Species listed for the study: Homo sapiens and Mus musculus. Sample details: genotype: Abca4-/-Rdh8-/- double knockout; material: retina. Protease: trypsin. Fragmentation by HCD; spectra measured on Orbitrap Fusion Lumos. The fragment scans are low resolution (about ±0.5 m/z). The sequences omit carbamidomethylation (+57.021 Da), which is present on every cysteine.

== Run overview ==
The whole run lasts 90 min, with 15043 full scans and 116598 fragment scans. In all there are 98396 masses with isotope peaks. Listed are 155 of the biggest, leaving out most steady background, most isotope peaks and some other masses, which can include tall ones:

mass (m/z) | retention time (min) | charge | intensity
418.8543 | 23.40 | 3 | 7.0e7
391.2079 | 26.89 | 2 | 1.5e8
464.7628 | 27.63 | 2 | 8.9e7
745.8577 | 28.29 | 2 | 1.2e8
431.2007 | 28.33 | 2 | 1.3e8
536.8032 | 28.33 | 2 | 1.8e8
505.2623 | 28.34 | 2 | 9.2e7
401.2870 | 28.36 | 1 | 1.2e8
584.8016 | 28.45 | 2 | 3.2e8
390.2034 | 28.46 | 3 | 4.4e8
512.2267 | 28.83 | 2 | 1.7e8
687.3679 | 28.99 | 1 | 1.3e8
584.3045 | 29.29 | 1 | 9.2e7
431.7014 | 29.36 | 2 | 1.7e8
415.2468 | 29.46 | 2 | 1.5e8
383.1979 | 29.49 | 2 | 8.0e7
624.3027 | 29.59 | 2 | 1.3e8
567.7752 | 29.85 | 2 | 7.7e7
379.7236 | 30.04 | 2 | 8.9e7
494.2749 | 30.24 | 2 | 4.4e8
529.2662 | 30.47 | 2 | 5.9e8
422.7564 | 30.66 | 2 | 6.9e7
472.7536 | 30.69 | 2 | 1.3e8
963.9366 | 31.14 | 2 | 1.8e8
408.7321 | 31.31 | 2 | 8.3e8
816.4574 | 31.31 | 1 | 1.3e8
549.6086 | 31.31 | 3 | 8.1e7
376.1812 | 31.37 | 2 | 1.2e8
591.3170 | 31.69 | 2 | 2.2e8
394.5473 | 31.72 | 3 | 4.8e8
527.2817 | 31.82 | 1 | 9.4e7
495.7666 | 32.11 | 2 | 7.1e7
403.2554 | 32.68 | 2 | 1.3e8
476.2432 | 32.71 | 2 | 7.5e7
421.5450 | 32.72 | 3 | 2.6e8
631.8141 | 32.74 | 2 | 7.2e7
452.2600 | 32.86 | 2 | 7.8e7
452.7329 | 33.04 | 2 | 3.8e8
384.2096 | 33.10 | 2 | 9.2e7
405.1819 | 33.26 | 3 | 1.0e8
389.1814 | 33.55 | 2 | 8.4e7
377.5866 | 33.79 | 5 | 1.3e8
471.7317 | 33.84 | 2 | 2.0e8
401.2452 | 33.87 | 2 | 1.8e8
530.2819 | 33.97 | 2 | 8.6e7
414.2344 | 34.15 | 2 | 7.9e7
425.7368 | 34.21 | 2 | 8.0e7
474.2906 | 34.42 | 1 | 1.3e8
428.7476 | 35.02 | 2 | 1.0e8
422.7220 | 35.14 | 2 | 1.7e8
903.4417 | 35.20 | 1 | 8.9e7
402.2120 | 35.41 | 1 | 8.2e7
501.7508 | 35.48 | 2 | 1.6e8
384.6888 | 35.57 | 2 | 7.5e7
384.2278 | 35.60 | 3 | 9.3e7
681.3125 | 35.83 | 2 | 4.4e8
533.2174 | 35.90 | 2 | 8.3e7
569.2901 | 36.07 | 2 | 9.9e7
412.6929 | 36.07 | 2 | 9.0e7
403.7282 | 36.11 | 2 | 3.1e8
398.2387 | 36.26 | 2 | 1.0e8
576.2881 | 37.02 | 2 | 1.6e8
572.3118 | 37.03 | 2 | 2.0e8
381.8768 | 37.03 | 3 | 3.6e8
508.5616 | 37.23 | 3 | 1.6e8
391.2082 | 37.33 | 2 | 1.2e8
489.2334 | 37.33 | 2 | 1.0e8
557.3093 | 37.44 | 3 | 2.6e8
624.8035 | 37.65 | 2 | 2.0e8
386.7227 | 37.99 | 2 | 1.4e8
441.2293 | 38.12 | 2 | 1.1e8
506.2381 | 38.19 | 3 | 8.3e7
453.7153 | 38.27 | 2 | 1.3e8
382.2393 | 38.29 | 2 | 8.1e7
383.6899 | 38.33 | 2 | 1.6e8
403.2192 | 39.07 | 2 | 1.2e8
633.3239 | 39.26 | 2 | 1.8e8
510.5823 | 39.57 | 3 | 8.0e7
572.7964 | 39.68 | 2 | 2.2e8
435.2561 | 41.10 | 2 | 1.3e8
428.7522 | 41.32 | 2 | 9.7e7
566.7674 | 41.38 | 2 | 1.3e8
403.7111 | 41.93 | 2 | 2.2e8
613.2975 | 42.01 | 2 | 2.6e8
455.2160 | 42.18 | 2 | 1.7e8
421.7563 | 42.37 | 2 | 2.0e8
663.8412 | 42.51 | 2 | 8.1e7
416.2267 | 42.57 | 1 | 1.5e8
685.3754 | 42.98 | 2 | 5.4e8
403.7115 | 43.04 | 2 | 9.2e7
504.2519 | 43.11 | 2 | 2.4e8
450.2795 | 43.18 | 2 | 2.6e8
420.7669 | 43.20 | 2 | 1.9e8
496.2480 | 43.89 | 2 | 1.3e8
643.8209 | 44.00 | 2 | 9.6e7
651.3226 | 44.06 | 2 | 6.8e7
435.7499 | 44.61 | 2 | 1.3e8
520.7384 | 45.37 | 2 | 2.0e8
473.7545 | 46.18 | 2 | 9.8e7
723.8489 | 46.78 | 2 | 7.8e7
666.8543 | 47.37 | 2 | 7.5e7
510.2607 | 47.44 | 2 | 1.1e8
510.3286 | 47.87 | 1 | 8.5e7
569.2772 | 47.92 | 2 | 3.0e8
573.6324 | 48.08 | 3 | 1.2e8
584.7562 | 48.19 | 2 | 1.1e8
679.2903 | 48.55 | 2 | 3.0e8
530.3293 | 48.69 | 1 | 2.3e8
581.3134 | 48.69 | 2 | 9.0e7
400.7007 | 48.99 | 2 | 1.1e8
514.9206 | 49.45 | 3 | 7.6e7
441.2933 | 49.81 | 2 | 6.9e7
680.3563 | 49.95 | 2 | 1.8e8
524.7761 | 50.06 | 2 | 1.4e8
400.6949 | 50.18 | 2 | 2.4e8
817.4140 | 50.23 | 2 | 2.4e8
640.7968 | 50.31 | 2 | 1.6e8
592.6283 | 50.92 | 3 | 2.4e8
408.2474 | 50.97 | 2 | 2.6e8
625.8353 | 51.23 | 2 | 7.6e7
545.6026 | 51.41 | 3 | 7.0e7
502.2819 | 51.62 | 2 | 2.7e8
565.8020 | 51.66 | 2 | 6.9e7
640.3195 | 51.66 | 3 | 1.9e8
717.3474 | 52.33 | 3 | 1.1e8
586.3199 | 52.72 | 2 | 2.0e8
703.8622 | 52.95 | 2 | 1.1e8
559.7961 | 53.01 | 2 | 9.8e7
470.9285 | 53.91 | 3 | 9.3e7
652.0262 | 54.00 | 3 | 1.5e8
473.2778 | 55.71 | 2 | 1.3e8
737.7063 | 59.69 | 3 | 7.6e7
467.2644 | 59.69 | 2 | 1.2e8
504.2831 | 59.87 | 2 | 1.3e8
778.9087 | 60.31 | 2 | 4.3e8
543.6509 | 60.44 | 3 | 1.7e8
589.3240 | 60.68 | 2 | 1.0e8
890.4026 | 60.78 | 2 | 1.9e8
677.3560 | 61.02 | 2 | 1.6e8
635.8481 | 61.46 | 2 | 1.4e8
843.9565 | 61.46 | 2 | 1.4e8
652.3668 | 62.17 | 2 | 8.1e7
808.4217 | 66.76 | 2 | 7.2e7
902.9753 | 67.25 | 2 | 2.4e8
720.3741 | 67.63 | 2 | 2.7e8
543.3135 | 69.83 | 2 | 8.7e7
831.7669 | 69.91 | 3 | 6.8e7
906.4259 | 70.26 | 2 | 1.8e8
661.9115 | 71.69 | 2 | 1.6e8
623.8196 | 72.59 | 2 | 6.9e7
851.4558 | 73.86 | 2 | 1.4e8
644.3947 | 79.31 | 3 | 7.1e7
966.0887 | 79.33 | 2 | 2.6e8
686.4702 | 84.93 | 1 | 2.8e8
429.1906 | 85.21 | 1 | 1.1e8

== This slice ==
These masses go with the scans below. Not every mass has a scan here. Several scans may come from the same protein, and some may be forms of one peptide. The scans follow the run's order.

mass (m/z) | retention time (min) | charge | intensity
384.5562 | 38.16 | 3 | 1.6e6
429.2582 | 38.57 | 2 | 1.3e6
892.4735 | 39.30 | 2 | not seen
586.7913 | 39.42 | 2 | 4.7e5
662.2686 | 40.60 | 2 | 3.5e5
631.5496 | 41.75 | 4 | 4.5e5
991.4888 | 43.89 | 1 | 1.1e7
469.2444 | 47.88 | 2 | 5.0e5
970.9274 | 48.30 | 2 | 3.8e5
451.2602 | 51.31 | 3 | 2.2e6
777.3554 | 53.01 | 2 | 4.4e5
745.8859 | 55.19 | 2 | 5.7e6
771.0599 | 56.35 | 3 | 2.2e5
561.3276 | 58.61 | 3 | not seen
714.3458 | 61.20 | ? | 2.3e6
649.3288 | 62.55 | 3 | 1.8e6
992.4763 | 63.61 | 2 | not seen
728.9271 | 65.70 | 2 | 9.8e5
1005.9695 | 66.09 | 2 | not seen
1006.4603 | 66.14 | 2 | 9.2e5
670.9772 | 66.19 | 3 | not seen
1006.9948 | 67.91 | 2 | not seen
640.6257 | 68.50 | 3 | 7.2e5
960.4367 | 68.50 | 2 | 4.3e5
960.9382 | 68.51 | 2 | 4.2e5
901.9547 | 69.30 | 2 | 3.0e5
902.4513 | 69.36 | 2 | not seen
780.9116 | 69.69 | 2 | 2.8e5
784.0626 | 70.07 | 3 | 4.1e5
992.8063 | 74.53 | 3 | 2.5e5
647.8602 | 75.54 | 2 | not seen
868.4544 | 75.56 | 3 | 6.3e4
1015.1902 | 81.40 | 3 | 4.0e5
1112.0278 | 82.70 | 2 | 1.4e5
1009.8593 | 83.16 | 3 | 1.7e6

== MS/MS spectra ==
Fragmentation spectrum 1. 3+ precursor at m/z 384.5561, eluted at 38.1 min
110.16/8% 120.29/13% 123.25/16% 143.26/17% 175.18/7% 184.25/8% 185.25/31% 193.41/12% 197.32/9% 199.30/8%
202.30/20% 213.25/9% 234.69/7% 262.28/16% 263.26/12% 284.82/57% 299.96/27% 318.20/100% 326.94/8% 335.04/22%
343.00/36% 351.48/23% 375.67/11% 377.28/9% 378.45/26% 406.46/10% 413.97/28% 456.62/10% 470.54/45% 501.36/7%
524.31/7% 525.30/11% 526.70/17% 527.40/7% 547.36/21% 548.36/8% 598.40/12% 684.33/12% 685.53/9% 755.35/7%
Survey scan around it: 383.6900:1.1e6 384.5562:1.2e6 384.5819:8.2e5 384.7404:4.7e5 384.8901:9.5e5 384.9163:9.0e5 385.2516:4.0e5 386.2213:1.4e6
Best candidate: GKVLQEVNHK, 40%; else KILTPEASHR, 10%; else none of these, 50%
Different peptides fit this precursor.
Protein: Ubiquitin carboxyl-terminal hydrolase 17-like protein A (Usp17la, Q61068), if the peptide is right
Peak identities for the leading candidate: 110.16: Imm-H, 143.26: b(3)++

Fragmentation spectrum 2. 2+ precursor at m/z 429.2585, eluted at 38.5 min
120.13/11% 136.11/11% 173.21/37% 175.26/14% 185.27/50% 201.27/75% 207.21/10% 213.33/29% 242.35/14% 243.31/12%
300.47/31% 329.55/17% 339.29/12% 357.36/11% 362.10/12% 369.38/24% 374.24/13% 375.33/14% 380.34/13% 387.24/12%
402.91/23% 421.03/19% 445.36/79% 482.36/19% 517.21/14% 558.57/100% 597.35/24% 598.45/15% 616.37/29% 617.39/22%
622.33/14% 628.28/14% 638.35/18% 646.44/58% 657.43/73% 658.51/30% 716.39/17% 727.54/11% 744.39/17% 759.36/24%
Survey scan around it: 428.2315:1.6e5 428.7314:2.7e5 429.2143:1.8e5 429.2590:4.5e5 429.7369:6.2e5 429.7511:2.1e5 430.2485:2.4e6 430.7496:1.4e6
Best candidate: EAVLQGLK, 85%; else none of these, 15%
Protein: Enkurin (Enkur, Q6SP97)
Peak identities: 173.21: a(2), 201.27: b(2), 242.35: y(2)-H2O, 300.47: b(3), 329.55: y(6)++, 445.36: y(4), 558.57: y(5), 657.43: y(6), 658.51: y(6) iso1

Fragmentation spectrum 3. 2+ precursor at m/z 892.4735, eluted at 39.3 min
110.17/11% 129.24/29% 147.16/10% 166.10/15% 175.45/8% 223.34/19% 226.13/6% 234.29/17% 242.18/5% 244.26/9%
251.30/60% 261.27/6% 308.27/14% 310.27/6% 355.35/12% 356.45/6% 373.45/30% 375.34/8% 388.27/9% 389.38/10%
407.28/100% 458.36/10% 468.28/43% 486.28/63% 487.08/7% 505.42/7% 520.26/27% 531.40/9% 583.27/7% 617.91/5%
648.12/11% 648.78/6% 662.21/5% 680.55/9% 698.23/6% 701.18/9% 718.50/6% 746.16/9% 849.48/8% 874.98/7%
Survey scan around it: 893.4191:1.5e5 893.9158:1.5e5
Best candidate: LHGSTTTLQGSGISAPTR, 90%
Protein: Echinoderm microtubule-associated protein-like 3 (Eml3, Q8VC03)
Peak identities: 110.17: Imm-H, 175.45: y(1), 223.34: a(2), 251.30: b(2), 308.27: b(3), 355.35: y(3)-H2O, 373.45: y(3), 468.28: a(5), 531.40: y(5), 680.55: b(7)-H2O

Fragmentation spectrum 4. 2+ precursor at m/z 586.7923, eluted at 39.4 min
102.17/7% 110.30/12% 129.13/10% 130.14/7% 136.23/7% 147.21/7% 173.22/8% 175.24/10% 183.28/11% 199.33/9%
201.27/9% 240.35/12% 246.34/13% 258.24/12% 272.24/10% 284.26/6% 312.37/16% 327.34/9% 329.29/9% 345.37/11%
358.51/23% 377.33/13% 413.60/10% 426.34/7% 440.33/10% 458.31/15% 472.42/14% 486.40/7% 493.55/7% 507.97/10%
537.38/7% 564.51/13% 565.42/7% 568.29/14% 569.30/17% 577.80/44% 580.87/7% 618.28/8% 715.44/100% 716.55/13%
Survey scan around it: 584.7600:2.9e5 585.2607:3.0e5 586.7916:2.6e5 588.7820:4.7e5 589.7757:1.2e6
Best candidate: EAEQPCLVAR, 99%
Protein: Opioid growth factor receptor (Ogfr, Q99PG2)
Peak identities: 102.17: a(1), 173.22: a(2), 175.24: y(1), 183.28: b(2)-H2O, 201.27: b(2), 246.34: y(2), 312.37: b(3)-H2O, 327.34: y(3)-H2O, 345.37: y(3), 358.51: y(6)++, 440.33: b(4)-H2O or y(4)-H2O, 458.31: b(4) or y(4), 537.38: b(5)-H2O, 577.80: precursor-H2O++, 618.28: y(5), 715.44: y(6), 716.55: y(6) iso1

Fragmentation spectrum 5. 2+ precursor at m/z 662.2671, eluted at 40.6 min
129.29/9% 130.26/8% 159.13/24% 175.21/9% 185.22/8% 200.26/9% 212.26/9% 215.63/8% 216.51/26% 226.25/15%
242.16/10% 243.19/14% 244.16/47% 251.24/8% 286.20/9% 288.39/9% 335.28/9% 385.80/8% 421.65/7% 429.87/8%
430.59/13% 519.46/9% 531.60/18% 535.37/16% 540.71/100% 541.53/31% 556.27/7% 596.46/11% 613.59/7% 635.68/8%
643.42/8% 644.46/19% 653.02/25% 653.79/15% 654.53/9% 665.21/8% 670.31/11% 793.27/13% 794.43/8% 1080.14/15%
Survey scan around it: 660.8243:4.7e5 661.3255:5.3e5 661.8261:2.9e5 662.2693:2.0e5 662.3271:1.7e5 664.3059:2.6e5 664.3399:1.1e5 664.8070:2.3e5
Best candidate: NEWTEEAECR, 99%
Protein: Interphotoreceptor matrix proteoglycan 1 (Impg1, Q8R1W8)
Peak identities: 159.13: Imm-W, 175.21: y(1), 226.25: b(2)-H2O, 244.16: b(2), 335.28: y(2), 535.37: y(4), 540.71: y(8)++, 596.46: y(9)-H2O++, 643.42: b(5)-NH3, 793.27: y(6), 794.43: y(6) iso1

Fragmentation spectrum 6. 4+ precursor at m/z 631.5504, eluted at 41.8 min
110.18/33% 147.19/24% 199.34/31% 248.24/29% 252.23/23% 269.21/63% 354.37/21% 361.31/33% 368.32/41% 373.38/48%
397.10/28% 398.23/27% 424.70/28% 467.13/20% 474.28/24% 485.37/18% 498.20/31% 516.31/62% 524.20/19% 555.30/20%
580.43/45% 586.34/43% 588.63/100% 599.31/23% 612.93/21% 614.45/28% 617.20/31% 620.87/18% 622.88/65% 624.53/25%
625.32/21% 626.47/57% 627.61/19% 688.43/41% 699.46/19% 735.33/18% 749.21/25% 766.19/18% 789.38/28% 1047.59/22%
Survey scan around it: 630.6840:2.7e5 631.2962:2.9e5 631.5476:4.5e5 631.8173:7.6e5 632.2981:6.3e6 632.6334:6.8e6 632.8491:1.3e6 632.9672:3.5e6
Best candidate: ILEHMPVSNQKPDTDEAEDPEK with an M+1 precursor, 80%; else none of these, 20%
Protein: Probable ATP-dependent RNA helicase DDX23 (Ddx23, D3Z0M9), if the peptide is right
Peak identities: 110.18: Imm-H, 147.19: y(1), 199.34: a(2), 361.31: b(6)++, 373.38: y(3), 467.13: y(8)++, 599.31: y(5)-H2O, 614.45: y(11)-H2O++, 617.20: y(5), 624.53: b(5), 688.43: y(6), 766.19: y(20)+++

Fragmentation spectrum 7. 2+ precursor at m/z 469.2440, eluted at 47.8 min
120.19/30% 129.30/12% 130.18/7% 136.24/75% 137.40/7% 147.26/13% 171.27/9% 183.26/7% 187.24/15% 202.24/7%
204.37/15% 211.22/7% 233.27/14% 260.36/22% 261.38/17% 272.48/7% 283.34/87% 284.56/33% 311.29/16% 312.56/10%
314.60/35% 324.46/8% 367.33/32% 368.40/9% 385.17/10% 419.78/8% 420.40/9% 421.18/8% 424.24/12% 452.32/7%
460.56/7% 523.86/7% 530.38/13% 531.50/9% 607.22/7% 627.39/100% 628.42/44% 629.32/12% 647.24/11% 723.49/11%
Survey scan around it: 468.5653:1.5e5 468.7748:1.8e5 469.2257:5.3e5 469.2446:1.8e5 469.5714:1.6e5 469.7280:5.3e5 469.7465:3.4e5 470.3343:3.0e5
Best candidate: LGCFEIAK, 60%; else none of these, 40%
Protein: Protein O-GlcNAcase (Oga, Q9EQQ9), if the peptide is right
Peak identities: 120.19: Imm-F, 147.26: y(1), 171.27: b(2)

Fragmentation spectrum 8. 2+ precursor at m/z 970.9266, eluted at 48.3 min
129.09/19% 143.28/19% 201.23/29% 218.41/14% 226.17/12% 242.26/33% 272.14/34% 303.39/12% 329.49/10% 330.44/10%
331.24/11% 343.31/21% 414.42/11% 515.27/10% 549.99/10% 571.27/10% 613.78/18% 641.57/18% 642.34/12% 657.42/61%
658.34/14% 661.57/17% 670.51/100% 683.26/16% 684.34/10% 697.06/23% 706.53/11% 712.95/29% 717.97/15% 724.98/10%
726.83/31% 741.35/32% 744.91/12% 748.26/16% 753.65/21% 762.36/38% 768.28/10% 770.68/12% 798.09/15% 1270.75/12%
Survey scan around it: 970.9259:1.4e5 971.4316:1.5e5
Best candidate: LQN(+0.98)GEHEEAGTGDLAAEAAG, 75%; else none of these, 25%
Protein: Guanylyl cyclase-activating protein 1 (Guca1a, P43081), if the peptide is right
Peak identities: 129.09: y(2)-H2O, 242.26: b(2), 414.42: b(4), 515.27: a(5), 670.51: b(13)++, 726.83: b(14)++, 762.36: b(15)++, 798.09: b(16)++

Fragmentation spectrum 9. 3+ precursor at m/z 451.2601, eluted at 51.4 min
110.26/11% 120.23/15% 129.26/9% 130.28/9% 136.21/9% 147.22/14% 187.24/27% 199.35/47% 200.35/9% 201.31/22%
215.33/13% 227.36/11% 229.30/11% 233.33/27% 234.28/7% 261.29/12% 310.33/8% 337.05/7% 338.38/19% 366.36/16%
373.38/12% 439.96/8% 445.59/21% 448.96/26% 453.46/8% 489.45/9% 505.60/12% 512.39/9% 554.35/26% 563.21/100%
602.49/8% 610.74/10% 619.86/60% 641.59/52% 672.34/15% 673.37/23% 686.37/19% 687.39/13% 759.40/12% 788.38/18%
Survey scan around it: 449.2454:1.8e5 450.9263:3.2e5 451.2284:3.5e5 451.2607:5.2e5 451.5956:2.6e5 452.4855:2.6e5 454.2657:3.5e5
Best candidate: LLM(+15.99)TFGADLKVK, 99%
Protein: Ankyrin repeat domain-containing protein 1 (Ankrd1, Q9CR42)
Peak identities: 120.23: Imm-F, 147.22: y(1), 199.35: a(2), 227.36: b(2), 337.05: y(6)++, 445.59: precursor-H2O+++, 563.21: y(10)++, 602.49: y(5), 619.86: y(11)++, 673.37: y(6)

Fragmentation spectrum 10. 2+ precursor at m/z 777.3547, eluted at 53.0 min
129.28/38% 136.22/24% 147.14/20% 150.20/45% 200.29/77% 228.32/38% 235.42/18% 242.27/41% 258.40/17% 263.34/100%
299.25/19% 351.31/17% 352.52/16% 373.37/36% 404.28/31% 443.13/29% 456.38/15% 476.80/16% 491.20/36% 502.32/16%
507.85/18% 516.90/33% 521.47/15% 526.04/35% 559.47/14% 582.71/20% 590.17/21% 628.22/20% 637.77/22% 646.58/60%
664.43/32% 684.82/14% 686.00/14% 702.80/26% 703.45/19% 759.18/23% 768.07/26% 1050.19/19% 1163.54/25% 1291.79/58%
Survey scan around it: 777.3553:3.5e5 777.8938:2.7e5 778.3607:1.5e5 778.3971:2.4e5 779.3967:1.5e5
Best candidate: KEEDGSSSTEIQLM, 99%
Protein: Interphotoreceptor matrix proteoglycan 1 (Impg1, Q8R1W8)
Peak identities: 150.20: y(1), 258.40: b(2), 263.34: y(2), 373.37: y(3)-H2O, 502.32: b(4), 526.04: b(10)++, 559.47: b(5), 582.71: b(11)++, 646.58: b(6) or b(12)++, 1163.54: b(11), 1291.79: b(12)

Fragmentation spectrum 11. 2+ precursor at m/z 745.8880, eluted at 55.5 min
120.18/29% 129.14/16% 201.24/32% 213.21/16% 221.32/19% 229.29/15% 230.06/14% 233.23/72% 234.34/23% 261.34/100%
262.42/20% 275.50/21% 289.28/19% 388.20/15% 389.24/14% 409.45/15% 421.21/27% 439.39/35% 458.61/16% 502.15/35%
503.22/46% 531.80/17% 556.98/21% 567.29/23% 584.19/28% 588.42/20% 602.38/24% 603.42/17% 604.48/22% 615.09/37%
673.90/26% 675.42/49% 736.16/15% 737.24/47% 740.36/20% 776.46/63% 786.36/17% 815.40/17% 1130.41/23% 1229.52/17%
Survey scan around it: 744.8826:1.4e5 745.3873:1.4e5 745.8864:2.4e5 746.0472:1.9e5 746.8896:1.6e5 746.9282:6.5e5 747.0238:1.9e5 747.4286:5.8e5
Best candidate: (-17.03)-QPETYLTATDLKK, 99%
Protein: Interphotoreceptor matrix proteoglycan 1 (Impg1, Q8R1W8)
Peak identities: 129.14: y(1)-H2O, 275.50: y(2), 388.20: y(3), 421.21: b(4)-H2O, 439.39: b(4), 503.22: y(4), 584.19: b(5)-H2O, 602.38: b(5), 604.48: y(5), 675.42: y(6), 737.24: precursor-H2O++, 776.46: y(7)

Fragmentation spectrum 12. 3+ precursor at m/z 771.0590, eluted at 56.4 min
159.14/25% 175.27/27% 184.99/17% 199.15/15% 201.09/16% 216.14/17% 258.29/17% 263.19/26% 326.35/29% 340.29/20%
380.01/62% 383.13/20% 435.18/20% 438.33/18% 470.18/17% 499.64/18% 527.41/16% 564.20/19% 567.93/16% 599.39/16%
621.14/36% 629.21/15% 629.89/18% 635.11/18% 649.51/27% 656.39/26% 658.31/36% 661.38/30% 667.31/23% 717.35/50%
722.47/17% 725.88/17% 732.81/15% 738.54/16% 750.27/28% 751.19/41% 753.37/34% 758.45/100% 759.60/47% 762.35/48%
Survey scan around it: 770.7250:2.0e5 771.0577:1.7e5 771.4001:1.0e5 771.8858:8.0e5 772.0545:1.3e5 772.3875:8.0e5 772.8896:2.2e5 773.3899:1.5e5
Best candidate: VPEIEVTVEGPNNSSPQTSAVR with an M+1 precursor, 80%; else none of these, 20%
Protein: General transcription factor II-I (Gtf2i, Q9ESZ8), if the peptide is right
Peak identities: 175.27: y(1), 326.35: b(3), 380.01: y(7)++, 629.21: y(12)++, 658.31: y(13)++, 661.38: y(6), 667.31: b(6), 722.47: y(14)++, 758.45: y(7), 759.60: y(7) iso1

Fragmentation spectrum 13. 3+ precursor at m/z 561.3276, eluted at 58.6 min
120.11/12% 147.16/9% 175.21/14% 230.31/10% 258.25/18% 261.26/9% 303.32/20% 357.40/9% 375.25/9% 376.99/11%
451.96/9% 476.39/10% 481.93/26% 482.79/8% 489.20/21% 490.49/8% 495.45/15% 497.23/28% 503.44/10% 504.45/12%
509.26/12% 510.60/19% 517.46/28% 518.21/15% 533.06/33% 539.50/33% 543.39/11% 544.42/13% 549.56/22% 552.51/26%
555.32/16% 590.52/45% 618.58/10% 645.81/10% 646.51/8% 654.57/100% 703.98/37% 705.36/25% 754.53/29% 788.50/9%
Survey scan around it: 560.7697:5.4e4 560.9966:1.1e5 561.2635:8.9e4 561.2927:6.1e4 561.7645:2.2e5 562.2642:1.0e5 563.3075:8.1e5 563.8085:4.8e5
Best candidate: SSTVQN(+0.98)LLRPPIISR, 90%
Protein: Retinoschisin (Rs1, Q9Z1L4)
Peak identities: 147.16: a(2), 175.21: y(1) or b(2), 375.25: y(3) or b(4), 476.39: y(8)++, 503.44: b(5) or y(13)+++, 533.06: y(9)++, 549.56: b(10)++, 590.52: y(10)++, 654.57: y(11)++ or b(12)++, 703.98: y(12)++, 754.53: b(14)++ or y(13)++

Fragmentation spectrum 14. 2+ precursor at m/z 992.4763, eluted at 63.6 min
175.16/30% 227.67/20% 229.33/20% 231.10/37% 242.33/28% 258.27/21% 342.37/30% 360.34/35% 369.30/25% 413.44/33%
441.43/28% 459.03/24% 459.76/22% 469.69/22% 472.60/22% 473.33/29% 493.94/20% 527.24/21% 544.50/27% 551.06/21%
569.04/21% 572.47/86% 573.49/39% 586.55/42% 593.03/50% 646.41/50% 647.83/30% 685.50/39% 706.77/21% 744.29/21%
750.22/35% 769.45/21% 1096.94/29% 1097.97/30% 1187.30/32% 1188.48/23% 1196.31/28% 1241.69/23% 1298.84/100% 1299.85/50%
Best candidate: VMVELLGSYTEDNASQAR with an M+1 precursor, 40%; else none of these, 60%
Protein: Eukaryotic translation initiation factor 3 subunit M (Eif3m, Q99JX4), if the peptide is right
Peak identities: 175.16: y(1), 229.33: y(2)-NH3, 231.10: b(2), 441.43: b(4)-H2O, 459.03: b(4), 544.50: a(5), 569.04: y(10)-H2O++, 572.47: b(5), 573.49: b(5) iso1, 646.41: y(6), 685.50: b(6), 706.77: y(13)++, 744.29: y(7)-NH3, 1241.69: y(11), 1298.84: y(12), 1299.85: y(12) iso1

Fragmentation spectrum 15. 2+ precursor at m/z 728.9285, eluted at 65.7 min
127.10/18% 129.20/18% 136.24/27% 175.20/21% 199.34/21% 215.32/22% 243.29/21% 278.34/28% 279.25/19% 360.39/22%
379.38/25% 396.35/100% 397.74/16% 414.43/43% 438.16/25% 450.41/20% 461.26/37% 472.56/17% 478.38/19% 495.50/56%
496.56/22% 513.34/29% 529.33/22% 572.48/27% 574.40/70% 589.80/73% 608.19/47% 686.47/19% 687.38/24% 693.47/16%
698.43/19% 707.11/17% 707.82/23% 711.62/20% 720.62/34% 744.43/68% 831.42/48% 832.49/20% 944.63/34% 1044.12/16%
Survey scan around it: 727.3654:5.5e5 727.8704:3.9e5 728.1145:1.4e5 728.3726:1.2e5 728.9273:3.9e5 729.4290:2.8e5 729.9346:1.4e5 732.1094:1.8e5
Best candidate: EIK(+43.01)VISGILTQGR, 90%
Protein: Retinoschisin (Rs1, Q9Z1L4)
Peak identities: 175.20: y(1), 215.32: a(2), 243.29: b(2), 360.39: y(3), 396.35: b(3)-H2O, 414.43: b(3), 461.26: y(4), 495.50: b(4)-H2O, 496.56: b(4)-H2O iso1, 513.34: b(4), 574.40: y(5), 608.19: y(11)++, 687.38: y(6), 744.43: y(7), 831.42: y(8), 832.49: y(8) iso1, 944.63: y(9)

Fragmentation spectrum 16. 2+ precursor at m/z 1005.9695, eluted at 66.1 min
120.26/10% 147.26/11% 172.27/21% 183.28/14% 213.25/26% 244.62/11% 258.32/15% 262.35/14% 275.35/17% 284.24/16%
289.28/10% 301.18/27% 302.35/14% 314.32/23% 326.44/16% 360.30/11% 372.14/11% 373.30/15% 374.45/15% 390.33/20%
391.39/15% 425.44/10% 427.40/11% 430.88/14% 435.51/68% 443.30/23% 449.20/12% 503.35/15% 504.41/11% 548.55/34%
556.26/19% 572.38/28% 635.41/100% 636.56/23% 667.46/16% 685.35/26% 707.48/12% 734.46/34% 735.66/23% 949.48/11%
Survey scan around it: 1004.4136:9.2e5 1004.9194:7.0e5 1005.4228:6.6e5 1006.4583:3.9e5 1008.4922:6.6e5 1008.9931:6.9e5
Best candidate: IPDTEEYQDWVSLCQK, 90%
Protein: Interphotoreceptor matrix proteoglycan 1 (Impg1, Q8R1W8)
Peak identities: 147.26: y(1), 183.28: a(2), 258.32: y(2)-NH3, 275.35: y(2), 326.44: b(3), 427.40: b(4), 435.51: y(3), 548.55: y(4), 556.26: b(5), 635.41: y(5), 636.56: y(5) iso1, 667.46: b(6)-H2O, 685.35: b(6), 734.46: y(6), 949.48: y(15)++

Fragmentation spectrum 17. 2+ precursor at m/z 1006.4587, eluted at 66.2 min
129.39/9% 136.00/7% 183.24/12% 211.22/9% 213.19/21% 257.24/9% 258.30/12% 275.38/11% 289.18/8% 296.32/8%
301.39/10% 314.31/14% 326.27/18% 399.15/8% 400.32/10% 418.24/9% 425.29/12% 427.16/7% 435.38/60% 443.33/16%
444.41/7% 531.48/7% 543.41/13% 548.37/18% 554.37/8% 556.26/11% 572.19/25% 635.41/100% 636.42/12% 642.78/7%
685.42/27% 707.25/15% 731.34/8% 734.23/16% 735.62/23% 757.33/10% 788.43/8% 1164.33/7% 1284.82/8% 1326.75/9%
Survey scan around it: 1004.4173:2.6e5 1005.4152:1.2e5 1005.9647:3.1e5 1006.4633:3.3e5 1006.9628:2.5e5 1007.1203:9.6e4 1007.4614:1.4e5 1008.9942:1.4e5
Best candidate: IPDTEEYQDWVSLCQK with an M+1 precursor, 90%
Protein: Interphotoreceptor matrix proteoglycan 1 (Impg1, Q8R1W8)
Peak identities: 136.00: Imm-Y, 183.24: a(2), 211.22: b(2), 257.24: y(2)-H2O, 258.30: y(2)-NH3, 275.38: y(2), 326.27: b(3), 418.24: y(3)-NH3, 427.16: b(4), 435.38: y(3), 531.48: y(4)-NH3, 548.37: y(4), 556.26: b(5), 635.41: y(5), 636.42: y(5) iso1, 685.42: b(6), 1326.75: y(10)

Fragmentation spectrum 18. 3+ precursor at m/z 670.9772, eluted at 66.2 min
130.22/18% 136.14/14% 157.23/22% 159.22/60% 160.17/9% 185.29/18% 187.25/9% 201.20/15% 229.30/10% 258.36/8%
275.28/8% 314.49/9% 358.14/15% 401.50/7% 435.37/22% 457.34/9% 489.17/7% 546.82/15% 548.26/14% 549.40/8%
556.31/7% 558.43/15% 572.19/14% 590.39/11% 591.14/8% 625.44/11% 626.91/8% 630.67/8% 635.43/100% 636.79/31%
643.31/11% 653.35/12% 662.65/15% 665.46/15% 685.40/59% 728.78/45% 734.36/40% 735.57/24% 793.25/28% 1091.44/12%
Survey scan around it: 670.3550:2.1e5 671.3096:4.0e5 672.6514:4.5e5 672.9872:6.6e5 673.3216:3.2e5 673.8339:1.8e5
The same neutral mass as scan 16, at another charge and at about the same time. Shared peaks include that scan's b(5), b(6), y(2), y(3), y(4), y(5) and y(6).
Best candidate: IPDTEEYQDWVSLCQK, 99%
Protein: Interphotoreceptor matrix proteoglycan 1 (Impg1, Q8R1W8)
Peak identities: 130.22: y(1)-NH3, 136.14: Imm-Y, 159.22: Imm-W, 275.28: y(2), 435.37: y(3), 489.17: b(8)++, 548.26: y(4), 556.31: b(5), 635.43: y(5), 685.40: b(6), 728.78: y(11)++, 734.36: y(6), 793.25: y(12)++, 1091.44: b(9)

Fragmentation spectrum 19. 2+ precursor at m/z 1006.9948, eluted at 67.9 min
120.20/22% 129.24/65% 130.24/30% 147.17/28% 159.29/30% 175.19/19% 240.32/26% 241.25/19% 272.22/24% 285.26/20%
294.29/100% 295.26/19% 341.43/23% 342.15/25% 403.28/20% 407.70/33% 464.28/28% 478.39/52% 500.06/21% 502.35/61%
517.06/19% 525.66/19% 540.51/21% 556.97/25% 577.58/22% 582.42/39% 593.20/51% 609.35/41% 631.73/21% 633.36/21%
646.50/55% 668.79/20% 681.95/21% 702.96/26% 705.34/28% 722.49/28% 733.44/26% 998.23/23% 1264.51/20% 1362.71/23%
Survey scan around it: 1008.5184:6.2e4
Relative to scan 10, the neutral mass is about 459.28 Da heavier. Shared peaks include that scan's b(4) and b(11)++. Shifted by that mass: that scan's y(1) to 609.35 (y(5) here), y(2) to 722.49 (y(6) here).
Best candidate: KEEDGSSSTEIQLMAIFK, 99%
Protein: Interphotoreceptor matrix proteoglycan 1 (Impg1, Q8R1W8)
Peak identities: 120.20: Imm-F, 129.24: y(1)-H2O, 147.17: y(1), 240.32: b(2)-H2O, 294.29: y(2), 478.39: y(4), 502.35: b(4), 582.42: b(11)++, 609.35: y(5), 646.50: b(6) or b(12)++, 702.96: b(13)++, 705.34: a(7), 722.49: y(6), 733.44: b(7), 998.23: precursor-H2O++

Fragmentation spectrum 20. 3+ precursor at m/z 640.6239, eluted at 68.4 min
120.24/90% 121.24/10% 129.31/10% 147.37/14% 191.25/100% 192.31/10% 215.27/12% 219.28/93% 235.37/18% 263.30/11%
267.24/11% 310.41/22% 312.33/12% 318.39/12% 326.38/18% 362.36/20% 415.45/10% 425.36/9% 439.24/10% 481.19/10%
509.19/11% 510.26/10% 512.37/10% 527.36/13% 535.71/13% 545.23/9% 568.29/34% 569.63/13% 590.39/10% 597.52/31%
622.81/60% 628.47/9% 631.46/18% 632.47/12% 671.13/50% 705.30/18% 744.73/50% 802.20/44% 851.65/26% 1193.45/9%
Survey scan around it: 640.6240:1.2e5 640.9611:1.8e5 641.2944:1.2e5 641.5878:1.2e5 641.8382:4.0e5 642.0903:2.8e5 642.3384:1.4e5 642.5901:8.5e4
Best candidate: AFVDFFSQCLHEEYK, 99%
Protein: Very-long-chain 3-oxoacyl-CoA reductase (Hsd17b12, O70503)
Peak identities: 120.24: Imm-F, 129.31: y(1)-H2O, 147.37: y(1), 191.25: a(2), 219.28: b(2), 310.41: y(2), 318.39: b(3), 415.45: b(4)-H2O, 439.24: y(3), 568.29: y(4), 597.52: y(9)++, 671.13: y(10)++, 705.30: y(5), 744.73: y(11)++, 802.20: y(12)++, 851.65: y(13)++, 1193.45: y(9)

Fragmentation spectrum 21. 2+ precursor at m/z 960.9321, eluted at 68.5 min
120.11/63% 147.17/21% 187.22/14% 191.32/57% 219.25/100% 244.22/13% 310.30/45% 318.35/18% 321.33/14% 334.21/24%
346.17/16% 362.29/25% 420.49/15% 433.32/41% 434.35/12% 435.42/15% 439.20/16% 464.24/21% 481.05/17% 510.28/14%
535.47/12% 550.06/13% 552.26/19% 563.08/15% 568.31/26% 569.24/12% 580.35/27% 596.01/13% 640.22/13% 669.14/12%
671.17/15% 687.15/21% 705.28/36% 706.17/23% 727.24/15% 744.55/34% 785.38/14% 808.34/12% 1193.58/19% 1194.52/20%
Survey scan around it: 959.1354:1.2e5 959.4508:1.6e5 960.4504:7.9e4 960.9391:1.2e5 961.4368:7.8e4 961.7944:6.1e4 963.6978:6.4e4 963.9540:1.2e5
Best candidate: AFVDFFSQCLHEEYK with an M+1 precursor, 60%; else AFVDFFSQ(+0.98)CLHEEYK, 30%
The extra dalton could be deamidation or an isotope peak.
Protein: Very-long-chain 3-oxoacyl-CoA reductase (Hsd17b12, O70503)
Peak identities for the leading candidate: 120.11: Imm-F, 147.17: y(1), 191.32: a(2), 219.25: b(2), 310.30: y(2), 318.35: b(3), 433.32: b(4), 434.35: b(4) iso1, 439.20: y(3), 552.26: a(5), 568.31: y(4), 569.24: y(4) iso1, 580.35: b(5), 671.17: y(10)++, 705.28: y(5), 727.24: b(6), 744.55: y(11)++, 1193.58: y(9)

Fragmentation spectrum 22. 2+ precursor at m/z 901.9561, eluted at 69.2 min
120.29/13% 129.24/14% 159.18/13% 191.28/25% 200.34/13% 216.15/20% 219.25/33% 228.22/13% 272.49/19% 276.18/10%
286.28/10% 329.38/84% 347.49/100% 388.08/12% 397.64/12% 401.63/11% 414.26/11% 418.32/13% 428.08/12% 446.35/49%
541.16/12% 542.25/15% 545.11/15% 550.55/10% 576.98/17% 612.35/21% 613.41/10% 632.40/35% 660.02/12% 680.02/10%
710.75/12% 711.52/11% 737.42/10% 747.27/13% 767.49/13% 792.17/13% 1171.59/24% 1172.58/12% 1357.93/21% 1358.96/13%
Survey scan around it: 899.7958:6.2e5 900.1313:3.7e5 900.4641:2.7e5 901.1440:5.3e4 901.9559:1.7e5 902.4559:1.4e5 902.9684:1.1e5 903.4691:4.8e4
Best candidate: AFQVWCVGNEALVGPR, 99%
Protein: Very-long-chain 3-oxoacyl-CoA reductase (Hsd17b12, O70503)
Peak identities: 120.29: Imm-F, 159.18: Imm-W, 191.28: a(2), 219.25: b(2), 272.49: y(2), 329.38: y(3), 347.49: b(3), 418.32: a(4), 446.35: b(4), 612.35: y(6), 613.41: y(6) iso1, 632.40: b(5), 1171.59: y(11), 1172.58: y(11) iso1, 1357.93: y(12), 1358.96: y(12) iso1

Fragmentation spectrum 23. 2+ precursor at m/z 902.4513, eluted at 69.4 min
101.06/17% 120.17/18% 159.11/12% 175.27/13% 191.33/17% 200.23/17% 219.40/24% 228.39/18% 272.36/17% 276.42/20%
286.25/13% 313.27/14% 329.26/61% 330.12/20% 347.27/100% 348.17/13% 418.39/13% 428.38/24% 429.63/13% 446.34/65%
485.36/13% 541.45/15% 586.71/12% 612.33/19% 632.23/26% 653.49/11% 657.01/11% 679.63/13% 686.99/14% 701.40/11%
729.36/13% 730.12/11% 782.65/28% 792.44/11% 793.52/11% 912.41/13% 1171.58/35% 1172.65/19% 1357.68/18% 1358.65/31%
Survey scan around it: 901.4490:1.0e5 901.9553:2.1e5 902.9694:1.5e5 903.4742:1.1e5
Best candidate: AFQVWCVGNEALVGPR with an M+1 precursor, 75%; else AFQVWCVGN(+0.98)EALVGPR, 5%; else none of these, 20%
The extra dalton could be deamidation or an isotope peak.
Protein: Very-long-chain 3-oxoacyl-CoA reductase (Hsd17b12, O70503), if the peptide is right
Peak identities for the leading candidate: 120.17: Imm-F, 159.11: Imm-W, 175.27: y(1), 191.33: a(2), 219.40: b(2), 272.36: y(2), 329.26: y(3), 347.27: b(3), 418.39: a(4), 428.38: y(4) or b(4)-H2O, 446.34: b(4), 541.45: y(5), 586.71: y(11)++, 612.33: y(6), 632.23: b(5), 679.63: y(12)++, 729.36: y(13)++, 792.44: b(6), 912.41: y(9), 1171.58: y(11), 1172.65: y(11) iso1, 1357.68: y(12) or b(12)-H2O, 1358.65: b(12)-NH3

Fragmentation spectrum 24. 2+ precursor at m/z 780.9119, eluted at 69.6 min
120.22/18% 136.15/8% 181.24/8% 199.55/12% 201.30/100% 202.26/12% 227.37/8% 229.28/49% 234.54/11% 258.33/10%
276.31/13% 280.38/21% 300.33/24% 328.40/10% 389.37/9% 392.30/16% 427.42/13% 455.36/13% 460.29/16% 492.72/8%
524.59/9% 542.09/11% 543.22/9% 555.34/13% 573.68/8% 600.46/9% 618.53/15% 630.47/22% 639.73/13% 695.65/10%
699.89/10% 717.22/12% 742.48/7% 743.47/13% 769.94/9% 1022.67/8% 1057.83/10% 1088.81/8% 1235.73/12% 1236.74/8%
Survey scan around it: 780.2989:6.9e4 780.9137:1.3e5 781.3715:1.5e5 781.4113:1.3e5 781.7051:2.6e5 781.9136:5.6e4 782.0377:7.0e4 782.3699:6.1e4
Best candidate: EPVFSEELGLAIEK, 99%
Protein: BBSome complex member BBS5 (Bbs5, Q9CZQ9)
Peak identities: 120.22: Imm-F, 227.37: b(2), 258.33: y(2)-H2O, 276.31: y(2), 389.37: y(3), 455.36: b(4)-H2O, 460.29: y(4), 555.34: y(5)-H2O, 618.53: y(11)++, 630.47: y(6), 743.47: y(7), 1088.81: y(10), 1235.73: y(11), 1236.74: y(11) iso1

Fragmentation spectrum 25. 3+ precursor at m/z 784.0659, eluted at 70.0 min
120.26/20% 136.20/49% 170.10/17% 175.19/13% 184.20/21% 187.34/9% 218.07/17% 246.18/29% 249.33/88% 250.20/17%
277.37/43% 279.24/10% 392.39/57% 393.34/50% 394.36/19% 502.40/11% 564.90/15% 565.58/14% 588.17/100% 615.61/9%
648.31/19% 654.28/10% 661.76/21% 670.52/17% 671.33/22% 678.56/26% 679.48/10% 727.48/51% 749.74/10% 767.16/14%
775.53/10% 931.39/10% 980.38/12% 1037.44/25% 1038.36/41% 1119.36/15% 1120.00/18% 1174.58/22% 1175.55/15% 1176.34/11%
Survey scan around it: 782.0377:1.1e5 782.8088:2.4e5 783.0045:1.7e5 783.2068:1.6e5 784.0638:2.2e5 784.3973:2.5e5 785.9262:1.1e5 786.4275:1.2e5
Best candidate: LYDVDGNGCIDRDELLTIIR, 90%
Protein: Guanylyl cyclase-activating protein 1 (Guca1a, P43081)
Peak identities: 136.20: Imm-Y, 175.19: y(1), 246.18: b(4)++, 249.33: a(2), 277.37: b(2), 392.39: b(3), 502.40: y(4), 564.90: y(9)++, 588.17: b(5)-H2O, 615.61: y(5), 980.38: y(17)++, 1037.44: y(18)++, 1119.36: y(19)++

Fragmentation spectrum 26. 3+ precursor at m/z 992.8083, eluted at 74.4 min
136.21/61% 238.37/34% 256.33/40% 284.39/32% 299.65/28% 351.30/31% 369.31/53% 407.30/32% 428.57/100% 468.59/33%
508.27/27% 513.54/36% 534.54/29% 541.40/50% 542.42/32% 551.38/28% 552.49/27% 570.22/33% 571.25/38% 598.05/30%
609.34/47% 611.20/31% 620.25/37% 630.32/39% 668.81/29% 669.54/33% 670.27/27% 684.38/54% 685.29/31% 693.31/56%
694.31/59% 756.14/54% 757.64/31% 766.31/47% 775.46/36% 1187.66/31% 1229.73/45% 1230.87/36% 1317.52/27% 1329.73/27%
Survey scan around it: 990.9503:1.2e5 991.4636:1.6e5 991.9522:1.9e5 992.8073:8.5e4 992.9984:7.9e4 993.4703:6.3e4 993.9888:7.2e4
Best candidate: unknown

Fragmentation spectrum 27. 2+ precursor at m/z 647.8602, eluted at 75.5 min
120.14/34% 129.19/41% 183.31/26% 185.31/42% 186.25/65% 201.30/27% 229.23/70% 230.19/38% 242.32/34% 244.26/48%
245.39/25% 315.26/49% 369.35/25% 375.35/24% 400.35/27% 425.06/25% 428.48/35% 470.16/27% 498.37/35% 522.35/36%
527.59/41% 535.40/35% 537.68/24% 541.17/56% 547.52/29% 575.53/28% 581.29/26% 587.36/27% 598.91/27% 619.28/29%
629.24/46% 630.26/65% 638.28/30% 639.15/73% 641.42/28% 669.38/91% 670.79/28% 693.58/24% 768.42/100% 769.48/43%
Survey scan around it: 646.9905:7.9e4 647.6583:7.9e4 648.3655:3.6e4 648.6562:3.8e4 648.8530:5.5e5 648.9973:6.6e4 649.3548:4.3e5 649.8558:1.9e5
Best candidate: GQELVVFFSLR, 99%
Protein: Interphotoreceptor matrix proteoglycan 1 (Impg1, Q8R1W8)
Peak identities: 120.14: Imm-F, 186.25: b(2), 315.26: b(3), 375.35: y(3), 400.35: a(4), 428.48: b(4), 522.35: y(4), 527.59: b(5), 639.15: precursor-H2O++, 669.38: y(5), 768.42: y(6), 769.48: y(6) iso1

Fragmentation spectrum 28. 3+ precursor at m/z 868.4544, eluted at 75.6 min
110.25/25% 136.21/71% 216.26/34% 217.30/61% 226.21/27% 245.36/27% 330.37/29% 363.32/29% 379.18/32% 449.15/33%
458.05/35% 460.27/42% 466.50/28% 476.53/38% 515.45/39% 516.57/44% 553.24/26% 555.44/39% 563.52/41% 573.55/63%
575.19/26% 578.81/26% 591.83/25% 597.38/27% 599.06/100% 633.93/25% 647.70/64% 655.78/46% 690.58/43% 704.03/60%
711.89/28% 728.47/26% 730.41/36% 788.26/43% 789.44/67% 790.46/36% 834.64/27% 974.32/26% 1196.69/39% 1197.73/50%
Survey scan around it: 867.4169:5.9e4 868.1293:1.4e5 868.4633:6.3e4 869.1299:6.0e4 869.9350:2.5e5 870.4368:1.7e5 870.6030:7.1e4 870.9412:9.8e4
Best candidate: Q(+0.98)NHPLPFPPPPALPFYPASVYPR, 35%; else QNHPLPFPPPPALPFYPASVYPR with an M+1 precursor, 25%; else QN(+0.98)HPLPFPPPPALPFYPASVYPR, 5%; else none of these, 35%
Protein: Constitutive coactivator of PPAR-gamma-like protein 1 (FAM120A, Q6A0A9), if the peptide is right
Peak identities for the leading candidate: 110.25: Imm-H, 136.21: Imm-Y, 216.26: a(2), 226.21: b(2)-H2O, 363.32: b(3)-H2O, 460.27: b(4)-H2O, 515.45: b(9)++, 599.06: y(10)++, 647.70: b(12)++, 655.78: y(11)++, 788.26: y(14)++, 789.44: y(7), 790.46: y(7) iso1, 1196.69: y(10)

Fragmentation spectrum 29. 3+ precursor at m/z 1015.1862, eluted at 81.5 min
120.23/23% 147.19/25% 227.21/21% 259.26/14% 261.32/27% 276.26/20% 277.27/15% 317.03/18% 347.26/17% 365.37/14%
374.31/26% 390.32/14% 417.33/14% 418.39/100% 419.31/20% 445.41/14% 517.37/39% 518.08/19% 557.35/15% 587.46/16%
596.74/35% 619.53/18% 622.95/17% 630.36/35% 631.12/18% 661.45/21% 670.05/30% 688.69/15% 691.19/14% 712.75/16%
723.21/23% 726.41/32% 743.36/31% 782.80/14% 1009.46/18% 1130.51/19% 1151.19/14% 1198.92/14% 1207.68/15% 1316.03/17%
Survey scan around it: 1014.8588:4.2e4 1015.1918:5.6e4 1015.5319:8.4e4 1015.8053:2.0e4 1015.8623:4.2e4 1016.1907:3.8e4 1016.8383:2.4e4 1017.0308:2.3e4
Best candidate: QFAPIHAEAPEFIEM(+15.99)SVEQ(+0.98)EILVTGIK, 45%; else QFAPIHAEAPEFIEM(+15.99)SVEQEILVTGIK with an M+1 precursor, 45%
The extra dalton could be deamidation or an isotope peak.
Protein: ATP synthase F(1) complex catalytic subunit beta, mitochondrial (Atp5f1b, P56480)
Peak identities for the leading candidate: 120.23: Imm-F, 147.19: y(1), 259.26: y(5)++ or b(2)-NH3, 276.26: b(2), 317.03: y(3), 347.26: b(3), 418.39: y(4), 419.31: y(4) iso1, 517.37: y(5), 557.35: b(5), 596.74: b(11)++, 630.36: y(6), 670.05: b(12)++, 726.41: b(13)++, 743.36: y(7), 1009.46: precursor-H2O+++, 1130.51: y(10), 1151.19: b(20)++, 1207.68: b(21)++

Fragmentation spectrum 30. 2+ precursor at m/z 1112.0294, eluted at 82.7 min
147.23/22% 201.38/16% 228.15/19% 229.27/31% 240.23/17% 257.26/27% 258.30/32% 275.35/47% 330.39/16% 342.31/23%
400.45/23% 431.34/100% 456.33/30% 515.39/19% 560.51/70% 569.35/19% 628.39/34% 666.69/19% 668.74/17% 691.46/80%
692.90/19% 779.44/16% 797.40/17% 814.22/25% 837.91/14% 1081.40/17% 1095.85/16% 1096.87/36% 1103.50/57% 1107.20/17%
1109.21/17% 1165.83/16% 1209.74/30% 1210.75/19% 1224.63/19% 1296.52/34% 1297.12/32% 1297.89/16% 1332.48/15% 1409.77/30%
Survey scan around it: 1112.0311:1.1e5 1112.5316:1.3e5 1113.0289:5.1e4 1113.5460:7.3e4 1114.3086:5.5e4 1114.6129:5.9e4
Best candidate: IDINGDGELSLEEFMEGVQK, 99%
Protein: Guanylyl cyclase-activating protein 1 (Guca1a, P43081)
Peak identities: 147.23: y(1), 229.27: b(2), 257.26: y(2)-H2O, 275.35: y(2), 342.31: b(3), 431.34: y(4), 456.33: b(4), 560.51: y(5), 628.39: b(6), 691.46: y(6), 797.40: b(8)-NH3, 1103.50: precursor-H2O++, 1209.74: y(10), 1210.75: y(10) iso1, 1409.77: y(12)

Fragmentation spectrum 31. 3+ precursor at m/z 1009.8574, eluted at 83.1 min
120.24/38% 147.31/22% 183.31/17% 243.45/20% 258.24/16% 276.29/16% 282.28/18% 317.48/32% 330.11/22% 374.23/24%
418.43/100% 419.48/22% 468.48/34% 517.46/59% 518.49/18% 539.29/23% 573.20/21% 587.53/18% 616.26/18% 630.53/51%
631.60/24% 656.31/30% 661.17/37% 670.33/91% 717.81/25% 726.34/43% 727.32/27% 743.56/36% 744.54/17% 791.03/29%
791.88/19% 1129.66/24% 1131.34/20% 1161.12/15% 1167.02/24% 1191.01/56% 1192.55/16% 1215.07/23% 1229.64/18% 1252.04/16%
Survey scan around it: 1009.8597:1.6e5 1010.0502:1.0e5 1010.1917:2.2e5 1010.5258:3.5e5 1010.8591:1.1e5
Best candidate: QFAPIHAEAPEFIEMSVEQEILVTGIK with an M+1 precursor, 90%
Protein: ATP synthase F(1) complex catalytic subunit beta, mitochondrial (Atp5f1b, P56480)
Peak identities: 120.24: Imm-F, 147.31: y(1), 258.24: b(2)-H2O, 276.29: b(2), 317.48: y(3), 330.11: b(3)-NH3, 418.43: y(4), 419.48: y(4) iso1, 517.46: y(5), 518.49: y(5) iso1, 539.29: b(5)-H2O, 630.53: y(6), 631.60: y(6) iso1, 670.33: b(12)++, 726.34: b(13)++, 743.56: y(7), 744.54: y(7) iso1, 791.03: b(14)++, 1129.66: y(10), 1167.02: y(21)++

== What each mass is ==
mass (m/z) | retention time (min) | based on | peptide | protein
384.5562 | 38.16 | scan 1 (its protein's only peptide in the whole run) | GKVLQEVNHK (only a guess) | Usp17la, if the peptide is right (rests on one peptide)
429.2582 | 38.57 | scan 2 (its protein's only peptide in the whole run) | EAVLQGLK | Enkur (rests on one peptide)
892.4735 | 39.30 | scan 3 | LHGSTTTLQGSGISAPTR | Eml3
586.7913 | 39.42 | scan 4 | EAEQPCLVAR | Ogfr
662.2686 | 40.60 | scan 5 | NEWTEEAECR | Impg1
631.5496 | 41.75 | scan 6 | ILEHMPVSNQKPDTDEAEDPEK with an M+1 precursor (uncertain) | Ddx23, if the peptide is right
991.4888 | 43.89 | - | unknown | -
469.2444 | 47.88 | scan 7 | LGCFEIAK (uncertain) | Oga, if the peptide is right
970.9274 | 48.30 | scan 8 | LQN(+0.98)GEHEEAGTGDLAAEAAG (uncertain) | Guca1a, if the peptide is right
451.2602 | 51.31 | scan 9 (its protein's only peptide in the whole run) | LLM(+15.99)TFGADLKVK | Ankrd1 (rests on one peptide)
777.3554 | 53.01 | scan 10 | KEEDGSSSTEIQLM | Impg1
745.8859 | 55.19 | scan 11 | (-17.03)-QPETYLTATDLKK | Impg1
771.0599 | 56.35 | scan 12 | VPEIEVTVEGPNNSSPQTSAVR with an M+1 precursor (uncertain) | Gtf2i, if the peptide is right
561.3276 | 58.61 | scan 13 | SSTVQN(+0.98)LLRPPIISR | Rs1
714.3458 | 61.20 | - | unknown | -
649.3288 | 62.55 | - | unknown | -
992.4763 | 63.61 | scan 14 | VMVELLGSYTEDNASQAR with an M+1 precursor (only a guess) | Eif3m, if the peptide is right
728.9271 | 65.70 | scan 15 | EIK(+43.01)VISGILTQGR | Rs1
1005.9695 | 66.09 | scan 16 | IPDTEEYQDWVSLCQK | Impg1
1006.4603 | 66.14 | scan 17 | IPDTEEYQDWVSLCQK with an M+1 precursor | Impg1
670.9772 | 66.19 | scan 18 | IPDTEEYQDWVSLCQK | Impg1
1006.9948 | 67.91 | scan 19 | KEEDGSSSTEIQLMAIFK | Impg1
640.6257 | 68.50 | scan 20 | AFVDFFSQCLHEEYK | Hsd17b12
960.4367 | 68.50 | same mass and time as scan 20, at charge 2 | AFVDFFSQCLHEEYK | Hsd17b12
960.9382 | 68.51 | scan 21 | AFVDFFSQCLHEEYK with an M+1 precursor (uncertain) | Hsd17b12
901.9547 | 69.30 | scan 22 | AFQVWCVGNEALVGPR | Hsd17b12
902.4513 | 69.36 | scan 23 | AFQVWCVGNEALVGPR with an M+1 precursor (uncertain) | Hsd17b12, if the peptide is right
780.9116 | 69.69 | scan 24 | EPVFSEELGLAIEK | Bbs5
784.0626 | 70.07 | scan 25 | LYDVDGNGCIDRDELLTIIR | Guca1a
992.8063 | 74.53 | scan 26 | unknown | -
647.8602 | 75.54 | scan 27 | GQELVVFFSLR | Impg1
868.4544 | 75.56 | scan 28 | Q(+0.98)NHPLPFPPPPALPFYPASVYPR (only a guess) | FAM120A, if the peptide is right
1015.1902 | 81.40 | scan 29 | QFAPIHAEAPEFIEM(+15.99)SVEQ(+0.98)EILVTGIK (uncertain) | Atp5f1b
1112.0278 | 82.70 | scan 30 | IDINGDGELSLEEFMEGVQK | Guca1a
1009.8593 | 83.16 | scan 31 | QFAPIHAEAPEFIEMSVEQEILVTGIK with an M+1 precursor | Atp5f1b

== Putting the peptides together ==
- Scans 5, 10, 11, 16, 17, 18, 19 and 27: 6 peptides of Interphotoreceptor matrix proteoglycan 1 (Impg1, Q8R1W8). These scans cover residues 116-131, 295-312, 347-359, 574-584 and 706-715 of its 798 residues.
- Scans 13 and 15: 2 peptides of Retinoschisin (Rs1, Q9Z1L4). These scans cover residues 129-141 and 183-197 of its 224 residues.
- Scans 20, 21 and 22: 2 peptides of Very-long-chain 3-oxoacyl-CoA reductase (Hsd17b12, O70503). These scans cover residues 33-48 and 207-221 of its 312 residues. Scan 23 may belong here too.
- Scans 25 and 30: 2 peptides of Guanylyl cyclase-activating protein 1 (Guca1a, P43081). These scans cover residues 98-117 and 143-162 of its 202 residues. Scan 8 may belong here too.